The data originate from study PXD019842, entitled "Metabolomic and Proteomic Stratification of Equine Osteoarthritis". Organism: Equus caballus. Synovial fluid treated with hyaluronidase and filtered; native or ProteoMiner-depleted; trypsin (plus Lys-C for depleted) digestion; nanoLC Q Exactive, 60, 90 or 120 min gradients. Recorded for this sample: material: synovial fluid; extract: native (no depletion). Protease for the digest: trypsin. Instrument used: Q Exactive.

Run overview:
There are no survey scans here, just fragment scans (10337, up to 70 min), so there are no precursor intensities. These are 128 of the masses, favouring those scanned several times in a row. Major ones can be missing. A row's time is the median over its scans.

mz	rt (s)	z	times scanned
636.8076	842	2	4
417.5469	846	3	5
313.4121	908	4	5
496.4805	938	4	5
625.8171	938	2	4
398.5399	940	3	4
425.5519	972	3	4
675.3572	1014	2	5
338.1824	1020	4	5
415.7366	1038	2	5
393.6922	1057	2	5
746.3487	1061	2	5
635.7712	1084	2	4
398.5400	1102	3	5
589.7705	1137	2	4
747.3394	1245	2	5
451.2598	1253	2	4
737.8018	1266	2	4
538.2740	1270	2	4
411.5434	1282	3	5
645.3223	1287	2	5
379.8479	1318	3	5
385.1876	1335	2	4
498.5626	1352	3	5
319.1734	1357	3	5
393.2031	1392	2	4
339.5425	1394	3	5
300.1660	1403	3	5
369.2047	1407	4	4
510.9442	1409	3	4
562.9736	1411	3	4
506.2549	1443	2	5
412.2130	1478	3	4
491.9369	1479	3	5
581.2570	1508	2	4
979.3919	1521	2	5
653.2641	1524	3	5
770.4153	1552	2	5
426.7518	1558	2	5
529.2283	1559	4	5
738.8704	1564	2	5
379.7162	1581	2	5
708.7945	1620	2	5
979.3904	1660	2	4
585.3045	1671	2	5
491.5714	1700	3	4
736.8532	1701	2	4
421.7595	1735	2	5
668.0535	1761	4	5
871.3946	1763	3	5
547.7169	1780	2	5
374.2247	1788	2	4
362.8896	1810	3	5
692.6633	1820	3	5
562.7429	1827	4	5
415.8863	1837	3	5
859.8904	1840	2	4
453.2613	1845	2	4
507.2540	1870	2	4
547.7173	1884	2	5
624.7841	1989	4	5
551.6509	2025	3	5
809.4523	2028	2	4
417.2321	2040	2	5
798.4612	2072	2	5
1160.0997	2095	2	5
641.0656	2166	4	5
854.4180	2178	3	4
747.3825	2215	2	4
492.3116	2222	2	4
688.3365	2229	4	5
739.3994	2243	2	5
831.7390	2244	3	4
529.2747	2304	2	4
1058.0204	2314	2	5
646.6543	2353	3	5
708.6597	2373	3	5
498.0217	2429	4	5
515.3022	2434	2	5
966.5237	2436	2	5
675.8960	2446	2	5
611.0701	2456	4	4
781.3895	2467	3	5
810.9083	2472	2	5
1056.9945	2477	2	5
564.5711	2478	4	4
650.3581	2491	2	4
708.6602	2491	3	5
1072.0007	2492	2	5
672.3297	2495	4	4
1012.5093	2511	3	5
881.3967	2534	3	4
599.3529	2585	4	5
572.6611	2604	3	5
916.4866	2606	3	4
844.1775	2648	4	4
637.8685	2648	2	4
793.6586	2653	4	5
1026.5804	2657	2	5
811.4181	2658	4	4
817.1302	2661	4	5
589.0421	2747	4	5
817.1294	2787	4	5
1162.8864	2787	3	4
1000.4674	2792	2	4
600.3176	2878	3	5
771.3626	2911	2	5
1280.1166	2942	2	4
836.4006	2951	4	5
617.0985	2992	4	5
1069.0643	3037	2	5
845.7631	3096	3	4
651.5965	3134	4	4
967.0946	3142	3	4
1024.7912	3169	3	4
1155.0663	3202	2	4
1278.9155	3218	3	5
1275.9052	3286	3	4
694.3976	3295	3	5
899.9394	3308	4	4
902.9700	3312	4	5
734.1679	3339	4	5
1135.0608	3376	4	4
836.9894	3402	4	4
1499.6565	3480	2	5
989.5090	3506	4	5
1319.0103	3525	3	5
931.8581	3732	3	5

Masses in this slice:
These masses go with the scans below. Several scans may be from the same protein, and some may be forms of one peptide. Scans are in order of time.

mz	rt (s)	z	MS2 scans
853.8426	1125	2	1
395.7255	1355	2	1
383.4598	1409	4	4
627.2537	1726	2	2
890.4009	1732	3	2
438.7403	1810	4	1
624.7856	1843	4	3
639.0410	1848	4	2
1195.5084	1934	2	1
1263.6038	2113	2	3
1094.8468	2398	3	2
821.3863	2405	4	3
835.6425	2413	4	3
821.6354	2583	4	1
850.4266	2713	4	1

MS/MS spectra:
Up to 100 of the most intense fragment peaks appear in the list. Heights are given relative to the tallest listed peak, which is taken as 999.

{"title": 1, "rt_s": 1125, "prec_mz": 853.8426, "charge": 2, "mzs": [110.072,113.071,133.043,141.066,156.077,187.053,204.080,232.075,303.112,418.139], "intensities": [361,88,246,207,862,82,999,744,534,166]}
Ion assignments: a2 = 204.080 | y1 = 156.077 | b2 = 232.075 | b3 = 303.112 | H immonium = 110.072 | a1 = 133.043 | b4 = 418.139
Top hit: C(+57.02)AADESAENC(+57.02)DKSLH (confidence 85%)
From: Albumin (ALB, P35747)

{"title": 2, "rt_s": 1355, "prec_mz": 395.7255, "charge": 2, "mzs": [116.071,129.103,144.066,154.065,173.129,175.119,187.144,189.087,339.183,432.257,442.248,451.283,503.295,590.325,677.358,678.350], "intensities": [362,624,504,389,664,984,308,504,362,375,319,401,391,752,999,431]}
Ion assignments: y6 = 677.358 | y1 = 175.119 | y5 = 590.325 | a2 = 173.129 | y4 = 503.295 | y3 = 432.257 | y6^2 = 339.183
Top hit: LSSAKER (confidence 99%)
From: Albumin (ALB, P35747)

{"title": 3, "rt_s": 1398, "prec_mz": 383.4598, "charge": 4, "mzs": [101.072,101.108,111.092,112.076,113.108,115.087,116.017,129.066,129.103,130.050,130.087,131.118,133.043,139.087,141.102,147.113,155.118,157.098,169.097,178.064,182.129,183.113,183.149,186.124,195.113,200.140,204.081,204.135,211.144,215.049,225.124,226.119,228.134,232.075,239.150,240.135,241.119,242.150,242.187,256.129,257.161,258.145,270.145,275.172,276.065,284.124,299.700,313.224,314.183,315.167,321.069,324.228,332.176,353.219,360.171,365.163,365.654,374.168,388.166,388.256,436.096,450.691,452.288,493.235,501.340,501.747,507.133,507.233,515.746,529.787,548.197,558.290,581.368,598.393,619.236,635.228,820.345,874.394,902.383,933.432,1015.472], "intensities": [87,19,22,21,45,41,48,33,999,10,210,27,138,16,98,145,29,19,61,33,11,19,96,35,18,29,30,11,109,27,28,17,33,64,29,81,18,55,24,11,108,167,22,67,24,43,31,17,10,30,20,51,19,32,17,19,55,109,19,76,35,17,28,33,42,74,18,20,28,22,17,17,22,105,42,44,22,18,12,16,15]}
Ion assignments: y1-H2O = 129.103 | y1-NH3 = 130.087 | y2-NH3 = 258.145 | y1 = 147.113 | C(cam) immonium = 133.043 | y2-H2O = 257.161 | y5 = 598.393 | Q immonium = 101.072 | y3 = 388.256 | y2 = 275.172 | b6-H2O^2 = 365.654 | internal PLL = 324.228 | y4 = 501.340 | internal C(+57.02)C(+57.02)D = 436.096 | y5^2 = 299.700 | internal PLLQ = 452.288 | b8^2 = 515.746 | b2 = 242.187 | y5-NH3 = 581.368 | y8^2 = 529.787 | b8-NH3^2 = 507.233 | K immonium = 101.108 | internal AC(+57.02)C(+57.02)D = 507.133 | b3 = 313.224 | internal KAC(+57.02) = 360.171 | b7 = 933.432
Top hit: LKAC(+57.02)C(+57.02)DK(+57.02)PLLQK (confidence 50%) or LKAC(+57.02)C(+57.02)D(+57.02)KPLLQK (confidence 20%)
From: Albumin (ALB, P35747), if the peptide is right

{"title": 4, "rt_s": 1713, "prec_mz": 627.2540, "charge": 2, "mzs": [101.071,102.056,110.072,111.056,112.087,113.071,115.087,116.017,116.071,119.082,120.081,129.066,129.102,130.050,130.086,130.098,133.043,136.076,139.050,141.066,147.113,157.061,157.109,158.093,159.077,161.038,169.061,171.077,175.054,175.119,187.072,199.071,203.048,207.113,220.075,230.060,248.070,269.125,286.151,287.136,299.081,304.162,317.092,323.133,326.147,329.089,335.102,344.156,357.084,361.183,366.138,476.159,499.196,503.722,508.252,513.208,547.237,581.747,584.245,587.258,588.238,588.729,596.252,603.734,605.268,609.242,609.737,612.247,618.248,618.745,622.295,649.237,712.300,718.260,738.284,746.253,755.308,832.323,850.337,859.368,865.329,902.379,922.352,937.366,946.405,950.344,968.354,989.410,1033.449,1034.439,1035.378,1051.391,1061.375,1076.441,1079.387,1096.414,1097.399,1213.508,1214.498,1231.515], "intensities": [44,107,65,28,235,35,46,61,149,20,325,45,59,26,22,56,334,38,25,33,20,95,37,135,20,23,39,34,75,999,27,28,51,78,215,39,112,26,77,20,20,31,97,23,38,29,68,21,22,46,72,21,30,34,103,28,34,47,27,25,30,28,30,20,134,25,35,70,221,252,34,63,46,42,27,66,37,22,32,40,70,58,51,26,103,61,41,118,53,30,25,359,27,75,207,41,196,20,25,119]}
Ion assignments: none
Top hit: no peptide assigned

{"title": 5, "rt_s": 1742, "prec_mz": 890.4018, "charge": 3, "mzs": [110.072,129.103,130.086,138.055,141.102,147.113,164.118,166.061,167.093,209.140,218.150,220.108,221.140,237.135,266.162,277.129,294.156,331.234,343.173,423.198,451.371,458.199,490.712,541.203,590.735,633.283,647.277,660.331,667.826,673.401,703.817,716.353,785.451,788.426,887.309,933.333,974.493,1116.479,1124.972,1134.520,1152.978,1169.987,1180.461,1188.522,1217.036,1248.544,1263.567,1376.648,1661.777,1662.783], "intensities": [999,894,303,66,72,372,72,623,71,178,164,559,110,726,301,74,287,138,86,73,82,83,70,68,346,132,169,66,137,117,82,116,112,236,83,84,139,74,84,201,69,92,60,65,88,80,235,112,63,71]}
Ion assignments: H immonium = 110.072 | y1-H2O = 129.103 | b2 = 237.135 | y1 = 147.113 | b9^2 = 590.735 | y1-NH3 = 130.086 | internal HK = 266.162 | y7 = 788.426 | y11 = 1263.567 | y10 = 1134.520 | a2 = 209.140 | b10^2 = 647.277 | y2 = 218.150 | y9 = 974.493 | y3 = 331.234 | y6 = 673.401 | y12 = 1376.648 | b19^2 = 1169.987 | y20^2 = 1217.036 | internal DRA = 343.173 | internal ADDR = 458.199 | b11^2 = 703.817 | y15 M+1 = 1662.783 | y19^2 = 1152.978 | y15 = 1661.777 | b9 = 1180.461
Top hit: VHKEC(+57.02)C(+57.02)H(+57.02)GDLLEC(+57.02)ADDRADLAK (confidence 45%) or VHKE(+57.02)C(+57.02)C(+57.02)HGDLLEC(+57.02)ADDRADLAK (confidence 10%) or VH(+57.02)KEC(+57.02)C(+57.02)HGDLLEC(+57.02)ADDRADLAK (confidence 5%)
From: Albumin (ALB, P35747), if the peptide is right

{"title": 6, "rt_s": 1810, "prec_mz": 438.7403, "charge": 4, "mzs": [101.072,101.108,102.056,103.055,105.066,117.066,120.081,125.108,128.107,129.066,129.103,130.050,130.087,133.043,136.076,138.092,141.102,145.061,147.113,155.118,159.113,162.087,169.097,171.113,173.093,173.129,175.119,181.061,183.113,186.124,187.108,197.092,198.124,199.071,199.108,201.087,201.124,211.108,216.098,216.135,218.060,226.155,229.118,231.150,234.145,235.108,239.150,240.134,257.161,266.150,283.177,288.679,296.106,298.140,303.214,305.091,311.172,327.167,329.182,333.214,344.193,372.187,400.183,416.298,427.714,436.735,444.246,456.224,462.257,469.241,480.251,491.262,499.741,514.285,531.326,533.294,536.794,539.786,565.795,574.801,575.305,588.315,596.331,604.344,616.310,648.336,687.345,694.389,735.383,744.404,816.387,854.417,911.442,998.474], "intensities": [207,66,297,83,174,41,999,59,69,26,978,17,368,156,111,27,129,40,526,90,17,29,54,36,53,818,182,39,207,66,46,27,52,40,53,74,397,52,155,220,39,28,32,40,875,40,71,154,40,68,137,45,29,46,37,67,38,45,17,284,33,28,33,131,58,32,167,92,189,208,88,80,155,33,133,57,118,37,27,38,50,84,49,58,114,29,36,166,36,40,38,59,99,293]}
Ion assignments: F immonium = 120.081 | y1-H2O = 129.103 | y2 = 234.145 | a2 = 173.129 | y1 = 147.113 | b2 = 201.124 | y1-NH3 = 130.087 | E immonium = 102.056 | y3 = 333.214 | y2-H2O = 216.135 | internal PK(+57.02)AD = 469.241 | b2-H2O = 183.113 | Q immonium = 101.072 | y4 = 462.257 | y4-H2O = 444.246 | internal SQ = 216.098 | internal PK(+57.02) = 283.177 | b9^2 = 536.794 | internal PK(+57.02)ADF = 616.310 | internal SQKF = 491.262 | internal AE = 201.087 | K immonium = 101.108 | b5 = 604.344 | y5 = 533.294 | internal VS-H2O = 169.097 | internal AE-CO = 173.093 | internal EV-H2O = 211.108 | y10^2 M+1 = 575.305 | internal VS = 187.108 | internal QK = 257.161 | b3-H2O = 311.172 | y10^2 = 574.801 | internal PK(+57.02)ADFA = 687.345 | internal SQK = 344.193 | internal EV = 229.118 | y11^2 = 648.336 | internal K(+57.02)AD = 372.187 | y10-H2O^2 = 565.795 | b3 = 329.182 | internal VS-CO = 159.113
Top hit: LSQKFPK(+57.02)ADFAEVSK (confidence 45%) or LSQKFPKAD(+57.02)FAEVSK (confidence 25%)
From: Albumin (ALB, P35747), if the peptide is right

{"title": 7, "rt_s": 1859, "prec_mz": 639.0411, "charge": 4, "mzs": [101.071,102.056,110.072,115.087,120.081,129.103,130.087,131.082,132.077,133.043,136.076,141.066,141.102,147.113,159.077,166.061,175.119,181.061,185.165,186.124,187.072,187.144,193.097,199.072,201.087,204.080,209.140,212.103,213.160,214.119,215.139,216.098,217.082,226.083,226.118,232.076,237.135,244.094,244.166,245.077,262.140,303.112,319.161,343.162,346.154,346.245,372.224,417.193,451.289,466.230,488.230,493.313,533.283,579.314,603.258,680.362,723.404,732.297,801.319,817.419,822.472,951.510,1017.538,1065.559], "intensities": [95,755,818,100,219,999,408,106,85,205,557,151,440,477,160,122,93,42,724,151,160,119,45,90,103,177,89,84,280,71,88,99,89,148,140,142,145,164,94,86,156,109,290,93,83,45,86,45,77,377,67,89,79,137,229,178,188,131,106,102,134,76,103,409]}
Ion assignments: y1-H2O = 129.103 | H immonium = 110.072 | E immonium = 102.056 | y1 = 147.113 | y1-NH3 = 130.087 | y4 = 466.230 | y3 = 319.161 | b5 = 603.258 | F immonium = 120.081 | C(cam) immonium = 133.043 | y6 = 680.362 | y2 = 262.140 | b1 = 186.124 | y5 = 579.314 | b6 = 732.297 | internal C(+57.02)AA = 303.112 | b7-H2O = 801.319 | y9 = 1017.538 | y7 = 817.419 | b2 = 346.154 | b4 = 488.230 | b3 = 417.193
Top hit: (+57.02)-KC(+57.02)AADESAENC(+57.02)DKSLHTLFGDK (confidence 85%) or K(+57.02)C(+57.02)AADESAENC(+57.02)DKSLHTLFGDK (confidence 5%)
From: Albumin (ALB, P35747)

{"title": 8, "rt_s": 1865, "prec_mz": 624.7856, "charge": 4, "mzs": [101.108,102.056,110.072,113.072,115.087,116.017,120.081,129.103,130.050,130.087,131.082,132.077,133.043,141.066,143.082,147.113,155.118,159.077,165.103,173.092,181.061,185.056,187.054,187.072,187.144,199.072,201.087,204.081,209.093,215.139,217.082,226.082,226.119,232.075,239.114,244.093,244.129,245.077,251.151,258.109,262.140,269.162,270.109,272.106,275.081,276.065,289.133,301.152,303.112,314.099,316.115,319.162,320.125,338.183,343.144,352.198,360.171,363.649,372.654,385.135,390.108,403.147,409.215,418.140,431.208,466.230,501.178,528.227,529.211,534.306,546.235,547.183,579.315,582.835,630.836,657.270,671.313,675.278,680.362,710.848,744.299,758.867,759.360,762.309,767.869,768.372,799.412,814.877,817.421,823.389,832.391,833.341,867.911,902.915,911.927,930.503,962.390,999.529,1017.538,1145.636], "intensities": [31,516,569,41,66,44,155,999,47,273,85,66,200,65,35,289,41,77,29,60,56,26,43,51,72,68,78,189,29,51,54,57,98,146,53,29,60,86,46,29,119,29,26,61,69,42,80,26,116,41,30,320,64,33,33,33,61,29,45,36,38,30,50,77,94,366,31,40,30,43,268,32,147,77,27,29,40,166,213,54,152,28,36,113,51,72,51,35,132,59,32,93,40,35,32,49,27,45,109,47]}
Compared with scan 7, the neutral mass is about 57.02 Da lighter. The peaks in common include that scan's y1, y2, y3, y4, y5, y6, y7 and y9. Moved by the same mass: scan 7's b2 to 289.133, b3 to 360.171, b4 to 431.208, b5 to 546.235, b6 to 675.278.
Ion assignments: y1-H2O = 129.103 | H immonium = 110.072 | E immonium = 102.056 | y4 = 466.230 | y3 = 319.162 | y1 = 147.113 | y1-NH3 = 130.087 | b5 = 546.235 | y6 = 680.362 | C(cam) immonium = 133.043 | internal C(+57.02)A-CO = 204.081 | b6 = 675.278 | F immonium = 120.081 | b7-H2O = 744.299 | y5 = 579.315 | internal C(+57.02)A = 232.075 | y7 = 817.421 | y2 = 262.140 | internal C(+57.02)AA = 303.112 | b7 = 762.309 | y9 = 1017.538 | b4 = 431.208 | b8 = 833.341 | internal DE = 245.077 | internal SA-CO = 131.082 | b2 = 289.133 | internal AE = 201.087 | internal SA = 159.077 | internal C(+57.02)AAD = 418.140 | internal TL-CO = 187.144 | y13^2 M+1 = 768.372 | internal NC(+57.02) = 275.081 | internal ES-H2O = 199.072 | internal AA-CO = 115.087 | internal SA-H2O = 141.066 | internal FGD = 320.125 | b3 = 360.171 | b2-NH3 = 272.106 | y2-H2O = 244.129 | internal AE-CO = 173.092 | y14-H2O^2 = 823.389 | internal EN-H2O = 226.082 | y12^2 = 710.848 | internal ES = 217.082 | internal HT = 239.114 | y7-H2O = 799.412 | y13^2 = 767.869 | internal AD = 187.072 | internal TL = 215.139 | y7^2 = 409.215 | y8 = 930.503 | y10 = 1145.636 | internal LH = 251.151 | b7-H2O^2 = 372.654 | y9-H2O = 999.529 | internal C(+57.02)D = 276.065 | y15^2 = 867.911 | b5-H2O = 528.227 | internal NC(+57.02)D = 390.108 | y13-NH3^2 = 759.360 | internal AA = 143.082 | y16-NH3^2 = 902.915 | b3-NH3 = 343.144 | internal LHT = 352.198 | internal SLH = 338.183 | y14^2 = 832.391 | a1 = 101.108 | b5-NH3 = 529.211 | internal ADES = 403.147 | internal ADE = 316.115 | b6-H2O = 657.270 | internal AAD = 258.109 | internal EN = 244.093 | y13-H2O^2 = 758.867 | y11^2 = 630.836 | b9 = 962.390 | y3-H2O = 301.152
Top hit: KC(+57.02)AADESAENC(+57.02)DKSLHTLFGDK (confidence 99%)
From: Albumin (ALB, P35747)

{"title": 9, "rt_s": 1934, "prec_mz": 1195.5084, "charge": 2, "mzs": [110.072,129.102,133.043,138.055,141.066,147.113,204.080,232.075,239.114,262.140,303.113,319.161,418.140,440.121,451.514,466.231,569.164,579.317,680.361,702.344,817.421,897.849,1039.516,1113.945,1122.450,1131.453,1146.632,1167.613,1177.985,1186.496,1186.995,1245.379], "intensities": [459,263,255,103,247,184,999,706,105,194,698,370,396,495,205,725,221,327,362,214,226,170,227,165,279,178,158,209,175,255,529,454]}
Compared with scan 8, the neutral mass is about 106.11 Da lighter. The peaks in common include scan 8's y1, y2, y3, y4, y5, y6 and y7. Moved by the same mass: scan 8's b5 to 440.121 (b4 here), b6 to 569.164 (b5 here).
Ion assignments: a2 = 204.080 | y4 = 466.231 | b2 = 232.075 | b3 = 303.113 | parent-NH3^2 = 1186.995 | b4 = 440.121 | H immonium = 110.072 | b11 = 1245.379 | y3 = 319.161 | y6 = 680.361 | y5 = 579.317 | b20^2 = 1122.450 | y1-H2O = 129.102 | a1 = 133.043 | parent-H2O^2 = 1186.496 | y7 = 817.421 | b5 = 569.164 | y2 = 262.140 | y1 = 147.113 | b20-NH3^2 = 1113.945 | internal HT = 239.114
Top hit: C(+57.02)AADESAENC(+57.02)DKSLHTLFGDK, carrying a sodium ion in place of a proton (+21.982 Da) at an undetermined site (confidence 90%)
From: Albumin (ALB, P35747)

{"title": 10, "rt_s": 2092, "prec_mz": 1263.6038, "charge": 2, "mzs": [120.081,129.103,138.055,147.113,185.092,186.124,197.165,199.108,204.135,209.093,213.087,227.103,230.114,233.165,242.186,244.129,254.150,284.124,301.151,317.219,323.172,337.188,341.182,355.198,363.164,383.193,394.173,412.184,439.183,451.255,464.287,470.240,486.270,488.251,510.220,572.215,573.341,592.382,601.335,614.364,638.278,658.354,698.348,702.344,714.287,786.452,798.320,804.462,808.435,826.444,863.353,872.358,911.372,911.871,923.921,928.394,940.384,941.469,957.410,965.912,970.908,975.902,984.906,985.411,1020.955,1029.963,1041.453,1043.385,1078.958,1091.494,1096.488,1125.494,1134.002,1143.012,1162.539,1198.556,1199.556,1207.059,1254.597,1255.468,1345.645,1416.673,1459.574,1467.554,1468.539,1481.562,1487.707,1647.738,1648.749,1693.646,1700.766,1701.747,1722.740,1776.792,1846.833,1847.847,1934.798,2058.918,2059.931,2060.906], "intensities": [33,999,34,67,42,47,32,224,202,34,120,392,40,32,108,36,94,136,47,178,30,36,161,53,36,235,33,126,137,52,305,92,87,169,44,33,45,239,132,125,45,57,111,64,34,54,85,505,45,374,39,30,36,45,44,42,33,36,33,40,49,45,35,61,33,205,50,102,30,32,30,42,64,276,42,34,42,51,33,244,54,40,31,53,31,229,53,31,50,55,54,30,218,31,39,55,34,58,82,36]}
Ion assignments: y1-H2O = 129.103 | y7 = 804.462 | y4 = 464.287 | y20^2 = 1143.012 | y5 = 592.382 | b15 = 1722.740 | y18^2 = 1029.963 | y2 = 204.135 | y3 = 317.219 | internal PDKF = 488.251 | internal PDK = 341.182 | internal PEPD = 439.183 | internal PDA = 284.124 | internal PDKFL = 601.335 | internal PDAQ = 412.184 | b2 = 242.186 | y18 M+1 = 2059.931 | y1 = 147.113 | y20-H2O^2 = 1134.002 | y18 = 2058.918 | internal PDKFLG = 658.354 | y16 M+1 = 1847.847 | y7-H2O = 786.452 | y11 = 1345.645 | y13 = 1487.707 | internal KPE = 355.198 | b4-NH3 = 451.255 | y21^2 = 1207.059 | y14 M+1 = 1648.749 | y2-H2O = 186.124 | internal PEPDAQ = 638.278 | y16^2 = 923.921 | internal PEPDA = 510.220 | y12 = 1416.673 | y16 = 1846.833 | internal KPE-H2O = 337.188 | y8 = 941.469 | parent-H2O^2 = 1254.597 | internal PDAQC(+57.02) = 572.215 | F immonium = 120.081 | y18-H2O^2 = 1020.955 | y14 = 1647.738 | b19-H2O^2 = 1096.488
Top hit: LKPEPDAQC(+57.02)AAFQEDPDKFLGK and a sodium ion in place of a proton (+21.982 Da), position not fixed by the fragments (confidence 90%)
From: Albumin (ALB, P35747)

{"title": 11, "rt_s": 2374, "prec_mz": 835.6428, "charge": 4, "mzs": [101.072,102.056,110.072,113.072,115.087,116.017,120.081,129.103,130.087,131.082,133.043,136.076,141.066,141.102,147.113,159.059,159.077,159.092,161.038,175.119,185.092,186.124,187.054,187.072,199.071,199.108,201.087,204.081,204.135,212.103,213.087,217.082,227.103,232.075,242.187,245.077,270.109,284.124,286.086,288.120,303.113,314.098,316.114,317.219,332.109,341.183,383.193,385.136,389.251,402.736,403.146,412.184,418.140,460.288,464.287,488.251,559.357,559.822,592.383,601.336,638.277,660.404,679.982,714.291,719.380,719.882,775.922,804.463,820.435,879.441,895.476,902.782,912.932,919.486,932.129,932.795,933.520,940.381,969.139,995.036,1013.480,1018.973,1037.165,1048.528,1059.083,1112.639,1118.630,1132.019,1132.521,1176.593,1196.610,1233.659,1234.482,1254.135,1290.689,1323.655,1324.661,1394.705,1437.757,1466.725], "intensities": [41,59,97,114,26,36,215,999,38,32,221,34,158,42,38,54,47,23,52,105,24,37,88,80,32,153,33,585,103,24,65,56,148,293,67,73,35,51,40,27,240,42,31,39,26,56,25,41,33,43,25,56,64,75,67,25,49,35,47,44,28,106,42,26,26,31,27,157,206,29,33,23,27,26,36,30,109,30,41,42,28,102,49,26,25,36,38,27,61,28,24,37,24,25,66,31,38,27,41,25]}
Against scan 1, this peptide measures about 1632.87 Da heavier. The peaks in common include scan 1's b2, b3 and b4.
Ion assignments: a2 = 204.081 | b2 = 232.075 | b3 = 303.113 | a1 = 133.043 | F immonium = 120.081 | y7 = 820.435 | y8 = 933.520 | y6 = 660.404 | y1 = 175.119 | H immonium = 110.072 | y4 = 460.288 | y11 = 1290.689 | b4 = 418.140 | E immonium = 102.056 | y5 = 559.357 | y17^2 = 995.036 | internal DES-H2O = 314.098 | y12 = 1437.757 | y9 = 1118.630 | y10 = 1233.659 | y3-H2O^2 = 186.124 | y9^2 = 559.822 | internal ESA-H2O = 270.109 | y3 = 389.251 | internal ADE = 316.114 | y12^2 M+1 = 719.882 | y13^2 = 775.922 | internal ESA = 288.120 | y12^2 = 719.380 | internal DES = 332.109 | internal ADES = 403.146 | y18^2 = 1059.083 | y20^2 = 1196.610 | y23^3 = 902.782
Top hit: C(+57.02)AADESAENC(+57.02)DKSLHTLFGDK(+57.02)LC(+57.02)TVATLR (confidence 90%)
From: Albumin (ALB, P35747)

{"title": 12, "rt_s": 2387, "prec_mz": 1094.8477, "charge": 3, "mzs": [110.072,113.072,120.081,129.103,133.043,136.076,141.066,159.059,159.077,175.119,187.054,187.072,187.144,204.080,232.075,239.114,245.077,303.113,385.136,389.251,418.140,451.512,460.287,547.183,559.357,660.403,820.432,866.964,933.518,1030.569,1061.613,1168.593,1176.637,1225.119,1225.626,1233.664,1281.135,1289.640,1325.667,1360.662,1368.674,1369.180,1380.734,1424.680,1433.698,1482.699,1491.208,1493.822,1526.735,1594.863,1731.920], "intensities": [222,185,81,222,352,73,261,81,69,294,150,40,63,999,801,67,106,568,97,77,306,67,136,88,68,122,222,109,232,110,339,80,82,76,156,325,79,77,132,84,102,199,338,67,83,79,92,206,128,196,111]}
Against scan 11, this peptide measures about 57.02 Da lighter. Recurring here: that scan's b4, y1, y3, y4, y5, y6, y7 and y8. Moved by the same mass, divided by the ion's charge: that scan's y9 to 1061.613, y10 to 1176.637, y11 to 1233.664, y12 to 1380.734, y18^2 to 1030.569.
Ion assignments: a2 = 204.080 | b2 = 232.075 | b3 = 303.113 | a1 = 133.043 | y9 = 1061.613 | y12 = 1380.734 | y11 = 1233.664 | b4 = 418.140 | y1 = 175.119 | internal SA-H2O = 141.066 | y8 = 933.518 | y7 = 820.432 | H immonium = 110.072 | y13 = 1493.822 | y24^2 M+1 = 1369.180 | y14 = 1594.863 | y21^2 M+1 = 1225.626 | y4 = 460.287 | y6 = 660.403 | y15 = 1731.920 | y18^2 = 1030.569 | internal DE = 245.077 | y24^2 = 1368.674 | b5 = 547.183 | y10 = 1176.637 | F immonium = 120.081 | y22-NH3^2 = 1281.135 | y3 = 389.251 | y22^2 = 1289.640 | y21^2 = 1225.119 | internal SA = 159.077 | y5 = 559.357 | internal HT = 239.114 | y25-NH3^2 = 1424.680 | internal AD = 187.072
Top hit: C(+57.02)AADESAENC(+57.02)DKSLHTLFGDKLC(+57.02)TVATLR (confidence 99%)
From: Albumin (ALB, P35747)

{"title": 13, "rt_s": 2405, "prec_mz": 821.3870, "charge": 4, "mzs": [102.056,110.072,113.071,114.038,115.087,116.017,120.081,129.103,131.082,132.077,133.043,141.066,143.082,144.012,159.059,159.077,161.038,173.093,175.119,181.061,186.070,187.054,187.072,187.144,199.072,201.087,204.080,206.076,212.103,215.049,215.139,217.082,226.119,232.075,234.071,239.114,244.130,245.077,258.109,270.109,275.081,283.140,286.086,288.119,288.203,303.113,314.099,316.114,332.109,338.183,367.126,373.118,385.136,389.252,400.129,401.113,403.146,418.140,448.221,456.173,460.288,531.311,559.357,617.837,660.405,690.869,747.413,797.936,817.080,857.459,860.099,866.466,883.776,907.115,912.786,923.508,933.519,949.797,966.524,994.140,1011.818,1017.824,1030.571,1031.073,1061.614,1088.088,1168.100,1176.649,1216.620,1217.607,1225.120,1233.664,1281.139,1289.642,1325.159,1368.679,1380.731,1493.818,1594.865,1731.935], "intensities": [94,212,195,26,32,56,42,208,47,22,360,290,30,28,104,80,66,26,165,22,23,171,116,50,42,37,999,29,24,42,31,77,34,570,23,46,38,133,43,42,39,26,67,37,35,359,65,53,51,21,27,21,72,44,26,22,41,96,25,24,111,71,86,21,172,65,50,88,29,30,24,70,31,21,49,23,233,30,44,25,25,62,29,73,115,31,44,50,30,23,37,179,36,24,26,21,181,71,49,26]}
Same neutral mass as scan 12, at another charge and at about the same time. Recurring here: that scan's y12, y13, y14, y15, y18^2, y21^2, y22^2 and y24^2.
Ion assignments: a2 = 204.080 | b2 = 232.075 | a1 = 133.043 | b3 = 303.113 | internal SA-H2O = 141.066 | y8 = 933.519 | H immonium = 110.072 | y12 = 1380.731 | y11 = 1233.664 | y6 = 660.405 | y1 = 175.119 | internal DE = 245.077 | internal AD = 187.072 | y9 = 1061.614 | y4 = 460.288 | b4 = 418.140 | E immonium = 102.056 | y14^2 = 797.936 | y5 = 559.357 | internal SA = 159.077 | internal ES = 217.082 | y9^2 = 531.311 | y13 = 1493.818 | y15^2 = 866.466 | y12^2 = 690.869 | internal DES-H2O = 314.099 | y27^3 = 1017.824 | internal ADE = 316.114 | internal DES = 332.109 | y10 = 1176.649 | internal TL-CO = 187.144 | y13^2 = 747.413 | y14 = 1594.865 | y24^3 = 912.786 | internal SA-CO = 131.082 | internal HT = 239.114 | y3 = 389.252 | y17^2 = 966.524 | y20^2 = 1168.100 | internal AAD = 258.109 | internal ESA-H2O = 270.109 | F immonium = 120.081 | internal ES-H2O = 199.072 | internal ADES = 403.146 | internal NC(+57.02) = 275.081 | internal DK = 244.130 | internal AE = 201.087 | y21^2 = 1225.120 | internal ESA = 288.119 | y22-NH3^2 = 1281.139 | y2 = 288.203 | internal AA-CO = 115.087 | internal TL = 215.139 | y23^3 = 883.776 | y19^2 = 1088.088 | y15-H2O^2 = 857.459 | internal AA = 143.082 | y21^3 = 817.080 | y18^2 = 1030.571 | y23^2 = 1325.159 | internal AT = 173.093 | y15 = 1731.935 | b4-H2O = 400.129 | y26^3 = 994.140 | internal FGDK = 448.221 | y22^3 = 860.099 | y22^2 = 1289.642 | internal SLH = 338.183 | y24^2 = 1368.679
Top hit: C(+57.02)AADESAENC(+57.02)DKSLHTLFGDKLC(+57.02)TVATLR (confidence 99%)
From: Albumin (ALB, P35747)

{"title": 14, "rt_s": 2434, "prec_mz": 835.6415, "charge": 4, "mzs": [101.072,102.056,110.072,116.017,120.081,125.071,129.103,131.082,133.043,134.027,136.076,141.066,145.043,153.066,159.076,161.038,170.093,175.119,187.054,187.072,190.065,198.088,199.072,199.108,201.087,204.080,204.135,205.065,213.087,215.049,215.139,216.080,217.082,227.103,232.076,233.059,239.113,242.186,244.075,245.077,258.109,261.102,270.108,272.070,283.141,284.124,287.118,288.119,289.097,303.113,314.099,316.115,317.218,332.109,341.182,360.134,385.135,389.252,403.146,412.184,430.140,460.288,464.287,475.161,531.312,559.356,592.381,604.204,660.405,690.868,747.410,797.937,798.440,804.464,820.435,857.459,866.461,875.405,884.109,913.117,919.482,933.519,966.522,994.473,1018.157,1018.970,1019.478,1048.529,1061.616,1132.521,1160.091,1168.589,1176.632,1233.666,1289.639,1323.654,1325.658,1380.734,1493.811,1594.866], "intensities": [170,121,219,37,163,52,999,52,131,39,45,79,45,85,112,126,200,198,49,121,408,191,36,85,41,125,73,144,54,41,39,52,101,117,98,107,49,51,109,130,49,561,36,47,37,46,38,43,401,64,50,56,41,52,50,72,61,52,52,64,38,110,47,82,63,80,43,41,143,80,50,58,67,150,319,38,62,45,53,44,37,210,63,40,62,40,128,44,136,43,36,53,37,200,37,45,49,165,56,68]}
Same precursor as scan 11. A modification may sit on another residue here, which would move the fragments between the two sites. The peaks in common include that scan's y1, y3, y4, y5, y6, y7 and y8.
Ion assignments: a2 = 261.102 | a1 = 190.065 | b2 = 289.097 | y7 = 820.435 | H immonium = 110.072 | y8 = 933.519 | y11 = 1233.666 | y1 = 175.119 | y12 = 1380.734 | F immonium = 120.081 | y6 = 660.405 | y9 = 1061.616 | C(cam) immonium = 133.043 | internal DE = 245.077 | internal AD = 187.072 | E immonium = 102.056 | internal SA = 159.076 | y4 = 460.288 | internal ES = 217.082 | b4 = 475.161 | y12^2 = 690.868 | y5 = 559.356 | internal SA-H2O = 141.066 | b3 = 360.134 | y14 = 1594.866 | y14^2 M+1 = 798.440 | y9^2 = 531.312 | y17^2 = 966.522 | y15^2 = 866.461 | y14^2 = 797.937 | y13 = 1493.811 | internal ADE = 316.115 | y3 = 389.252 | internal SA-CO = 131.082 | internal ADES = 403.146 | internal DES = 332.109 | internal KL = 242.186 | y13^2 = 747.410 | internal DES-H2O = 314.099 | internal HT = 239.113 | internal AAD = 258.109 | internal ESA = 288.119 | internal AE = 201.087 | b5 = 604.204 | internal TL = 215.139 | y15-H2O^2 = 857.459 | y22^2 = 1289.639 | y10 = 1176.632 | internal ES-H2O = 199.072 | internal ESA-H2O = 270.108
Top hit: (+57.02)-C(+57.02)AADESAENC(+57.02)DKSLHTLFGDKLC(+57.02)TVATLR (confidence 60%) or C(+57.02)AAD(+57.02)ESAENC(+57.02)DKSLHTLFGDKLC(+57.02)TVATLR (confidence 5%)
From: Albumin (ALB, P35747), if the peptide is right

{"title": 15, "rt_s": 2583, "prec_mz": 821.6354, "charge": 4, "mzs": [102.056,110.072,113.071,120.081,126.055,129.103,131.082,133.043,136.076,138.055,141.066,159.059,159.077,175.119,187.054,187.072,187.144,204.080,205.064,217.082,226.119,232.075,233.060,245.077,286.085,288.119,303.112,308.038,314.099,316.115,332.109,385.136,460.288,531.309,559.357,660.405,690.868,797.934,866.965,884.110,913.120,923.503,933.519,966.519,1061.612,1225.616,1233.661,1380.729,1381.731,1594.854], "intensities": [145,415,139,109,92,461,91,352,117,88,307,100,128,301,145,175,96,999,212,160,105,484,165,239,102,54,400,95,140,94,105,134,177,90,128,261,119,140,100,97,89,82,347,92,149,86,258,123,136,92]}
Against scan 12, the neutral mass is about 0.99 Da heavier. Shared peaks include that scan's y4, y5, y6, y8, y9, y11, y12 and y14. Moved by the same mass, divided by the ion's charge: scan 12's y21^2 to 1225.616.
Ion assignments: a2 = 204.080 | b2 = 232.075 | H immonium = 110.072 | b3 = 303.112 | a1 = 133.043 | y8 = 933.519 | internal SA-H2O = 141.066 | y1 = 175.119 | y6 = 660.405 | y11 = 1233.661 | internal DE = 245.077 | y4 = 460.288 | internal AD = 187.072 | internal ES = 217.082 | y9 = 1061.612 | E immonium = 102.056 | internal DES-H2O = 314.099 | y14^2 = 797.934 | y12 M+1 = 1381.731 | y5 = 559.357 | internal SA = 159.077 | y12 = 1380.729 | y12^2 = 690.868 | F immonium = 120.081 | internal DES = 332.109 | y23^3 = 884.110 | internal ADE = 316.115 | y17^2 = 966.519 | y14 = 1594.854 | internal SA-CO = 131.082 | y9^2 = 531.309 | y24^3 = 913.120 | y21^2 = 1225.616 | internal ESA = 288.119
Top hit: C(+57.02)AADESAEN(+0.98)C(+57.02)DKSLHTLFGDKLC(+57.02)TVATLR (confidence 70%) or C(+57.02)AADESAENC(+57.02)DKSLHTLFGDKLC(+57.02)TVATLR at M+1 (confidence 20%)
From: Albumin (ALB, P35747)

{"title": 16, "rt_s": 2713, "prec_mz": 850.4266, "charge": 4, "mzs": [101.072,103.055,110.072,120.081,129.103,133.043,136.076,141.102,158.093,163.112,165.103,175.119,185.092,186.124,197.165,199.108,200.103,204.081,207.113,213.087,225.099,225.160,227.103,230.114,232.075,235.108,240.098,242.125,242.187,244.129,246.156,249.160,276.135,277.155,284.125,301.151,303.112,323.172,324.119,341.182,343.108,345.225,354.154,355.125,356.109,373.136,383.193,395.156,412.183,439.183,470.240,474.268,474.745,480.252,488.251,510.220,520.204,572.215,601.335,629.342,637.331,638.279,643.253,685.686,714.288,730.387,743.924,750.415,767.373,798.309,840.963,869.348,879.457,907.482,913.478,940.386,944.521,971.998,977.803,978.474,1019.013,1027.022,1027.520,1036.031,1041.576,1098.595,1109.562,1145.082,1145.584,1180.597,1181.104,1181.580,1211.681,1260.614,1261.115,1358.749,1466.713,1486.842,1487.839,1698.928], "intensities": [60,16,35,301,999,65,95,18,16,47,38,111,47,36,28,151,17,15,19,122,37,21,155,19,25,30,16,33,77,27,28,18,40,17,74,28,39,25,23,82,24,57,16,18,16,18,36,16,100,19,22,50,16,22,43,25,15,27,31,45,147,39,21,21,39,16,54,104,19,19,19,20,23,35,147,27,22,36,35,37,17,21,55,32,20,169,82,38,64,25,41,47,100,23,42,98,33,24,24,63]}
Ion assignments: F immonium = 120.081 | y9 = 1098.595 | y5 = 637.331 | y7 = 913.478 | y1 = 175.119 | y6 = 750.415 | internal PDAQ = 412.183 | y10 = 1211.681 | y11 = 1358.749 | Y immonium = 136.076 | y18^2 = 1109.562 | internal PDK = 341.182 | b2 = 242.187 | internal PDA = 284.125 | C(cam) immonium = 133.043 | y19^2 M+1 = 1145.584 | y14 = 1698.928 | Q immonium = 101.072 | y3 = 345.225 | y17-NH3^2 = 1027.520 | y12^2 = 743.924 | y4 = 474.268 | internal PDKF = 488.251 | y21^2 M+1 = 1261.115 | y20^2 M+1 = 1181.104 | internal C(+57.02)AA = 303.112 | internal PEPDAQ = 638.279 | y19^2 = 1145.082 | y16^2 = 971.998 | y25^3 = 977.803 | y15^2 = 907.482 | y17^2 = 1036.031 | internal PDKFL = 601.335 | y2 = 246.156 | internal PDAQC(+57.02) = 572.215 | internal PEPDA = 510.220 | y20^2 = 1180.597 | y12 M+1 = 1487.839 | y12 = 1486.842 | y21^2 = 1260.614 | b8 = 879.457 | b2-NH3 = 225.160 | y17-H2O^2 = 1027.022 | internal PDAQC(+57.02)A = 643.253 | y8 = 1041.576 | internal PEPD = 439.183 | y14-H2O^2 = 840.963 | internal QED-H2O = 355.125 | internal QED = 373.136 | y1-NH3 = 158.093 | internal FQED = 520.204
Top hit: LKPEPDAQC(+57.02)AAFQEDPDKFLGKYLYEVAR (confidence 99%)
From: Albumin (ALB, P35747)

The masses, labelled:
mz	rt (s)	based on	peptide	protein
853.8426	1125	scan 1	C(+57.02)AADESAENC(+57.02)DKSLH	ALB
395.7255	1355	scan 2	LSSAKER	ALB
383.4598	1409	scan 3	LKAC(+57.02)C(+57.02)DK(+57.02)PLLQK (uncertain)	ALB, if the peptide is right
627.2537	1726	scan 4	not assigned	-
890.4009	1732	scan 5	VHKEC(+57.02)C(+57.02)H(+57.02)GDLLEC(+57.02)ADDRADLAK (only a guess)	ALB, if the peptide is right
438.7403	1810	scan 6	LSQKFPK(+57.02)ADFAEVSK (only a guess)	ALB, if the peptide is right
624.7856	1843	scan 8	KC(+57.02)AADESAENC(+57.02)DKSLHTLFGDK	ALB
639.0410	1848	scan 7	(+57.02)-KC(+57.02)AADESAENC(+57.02)DKSLHTLFGDK (site uncertain)	ALB
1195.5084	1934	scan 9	C(+57.02)AADESAENC(+57.02)DKSLHTLFGDK with a sodium ion in place of a proton (+21.982 Da); the site is not settled	ALB
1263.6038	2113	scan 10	LKPEPDAQC(+57.02)AAFQEDPDKFLGK with a sodium ion in place of a proton (+21.982 Da); the site is not settled	ALB
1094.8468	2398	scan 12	C(+57.02)AADESAENC(+57.02)DKSLHTLFGDKLC(+57.02)TVATLR	ALB
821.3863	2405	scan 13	C(+57.02)AADESAENC(+57.02)DKSLHTLFGDKLC(+57.02)TVATLR	ALB
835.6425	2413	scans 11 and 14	C(+57.02)AADESAENC(+57.02)DKSLHTLFGDK(+57.02)LC(+57.02)TVATLR	ALB
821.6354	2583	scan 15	C(+57.02)AADESAEN(+0.98)C(+57.02)DKSLHTLFGDKLC(+57.02)TVATLR (uncertain)	ALB
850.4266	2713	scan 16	LKPEPDAQC(+57.02)AAFQEDPDKFLGKYLYEVAR	ALB

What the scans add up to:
- Scans 1, 2, 7, 8, 9, 10, 11, 12, 13, 15 and 16: 7 peptides of Albumin (ALB, P35747). These scans cover residues 76-105, 139-167 and 214-220 of its 607 residues. Scans 3, 5, 6 and 14 may belong here too.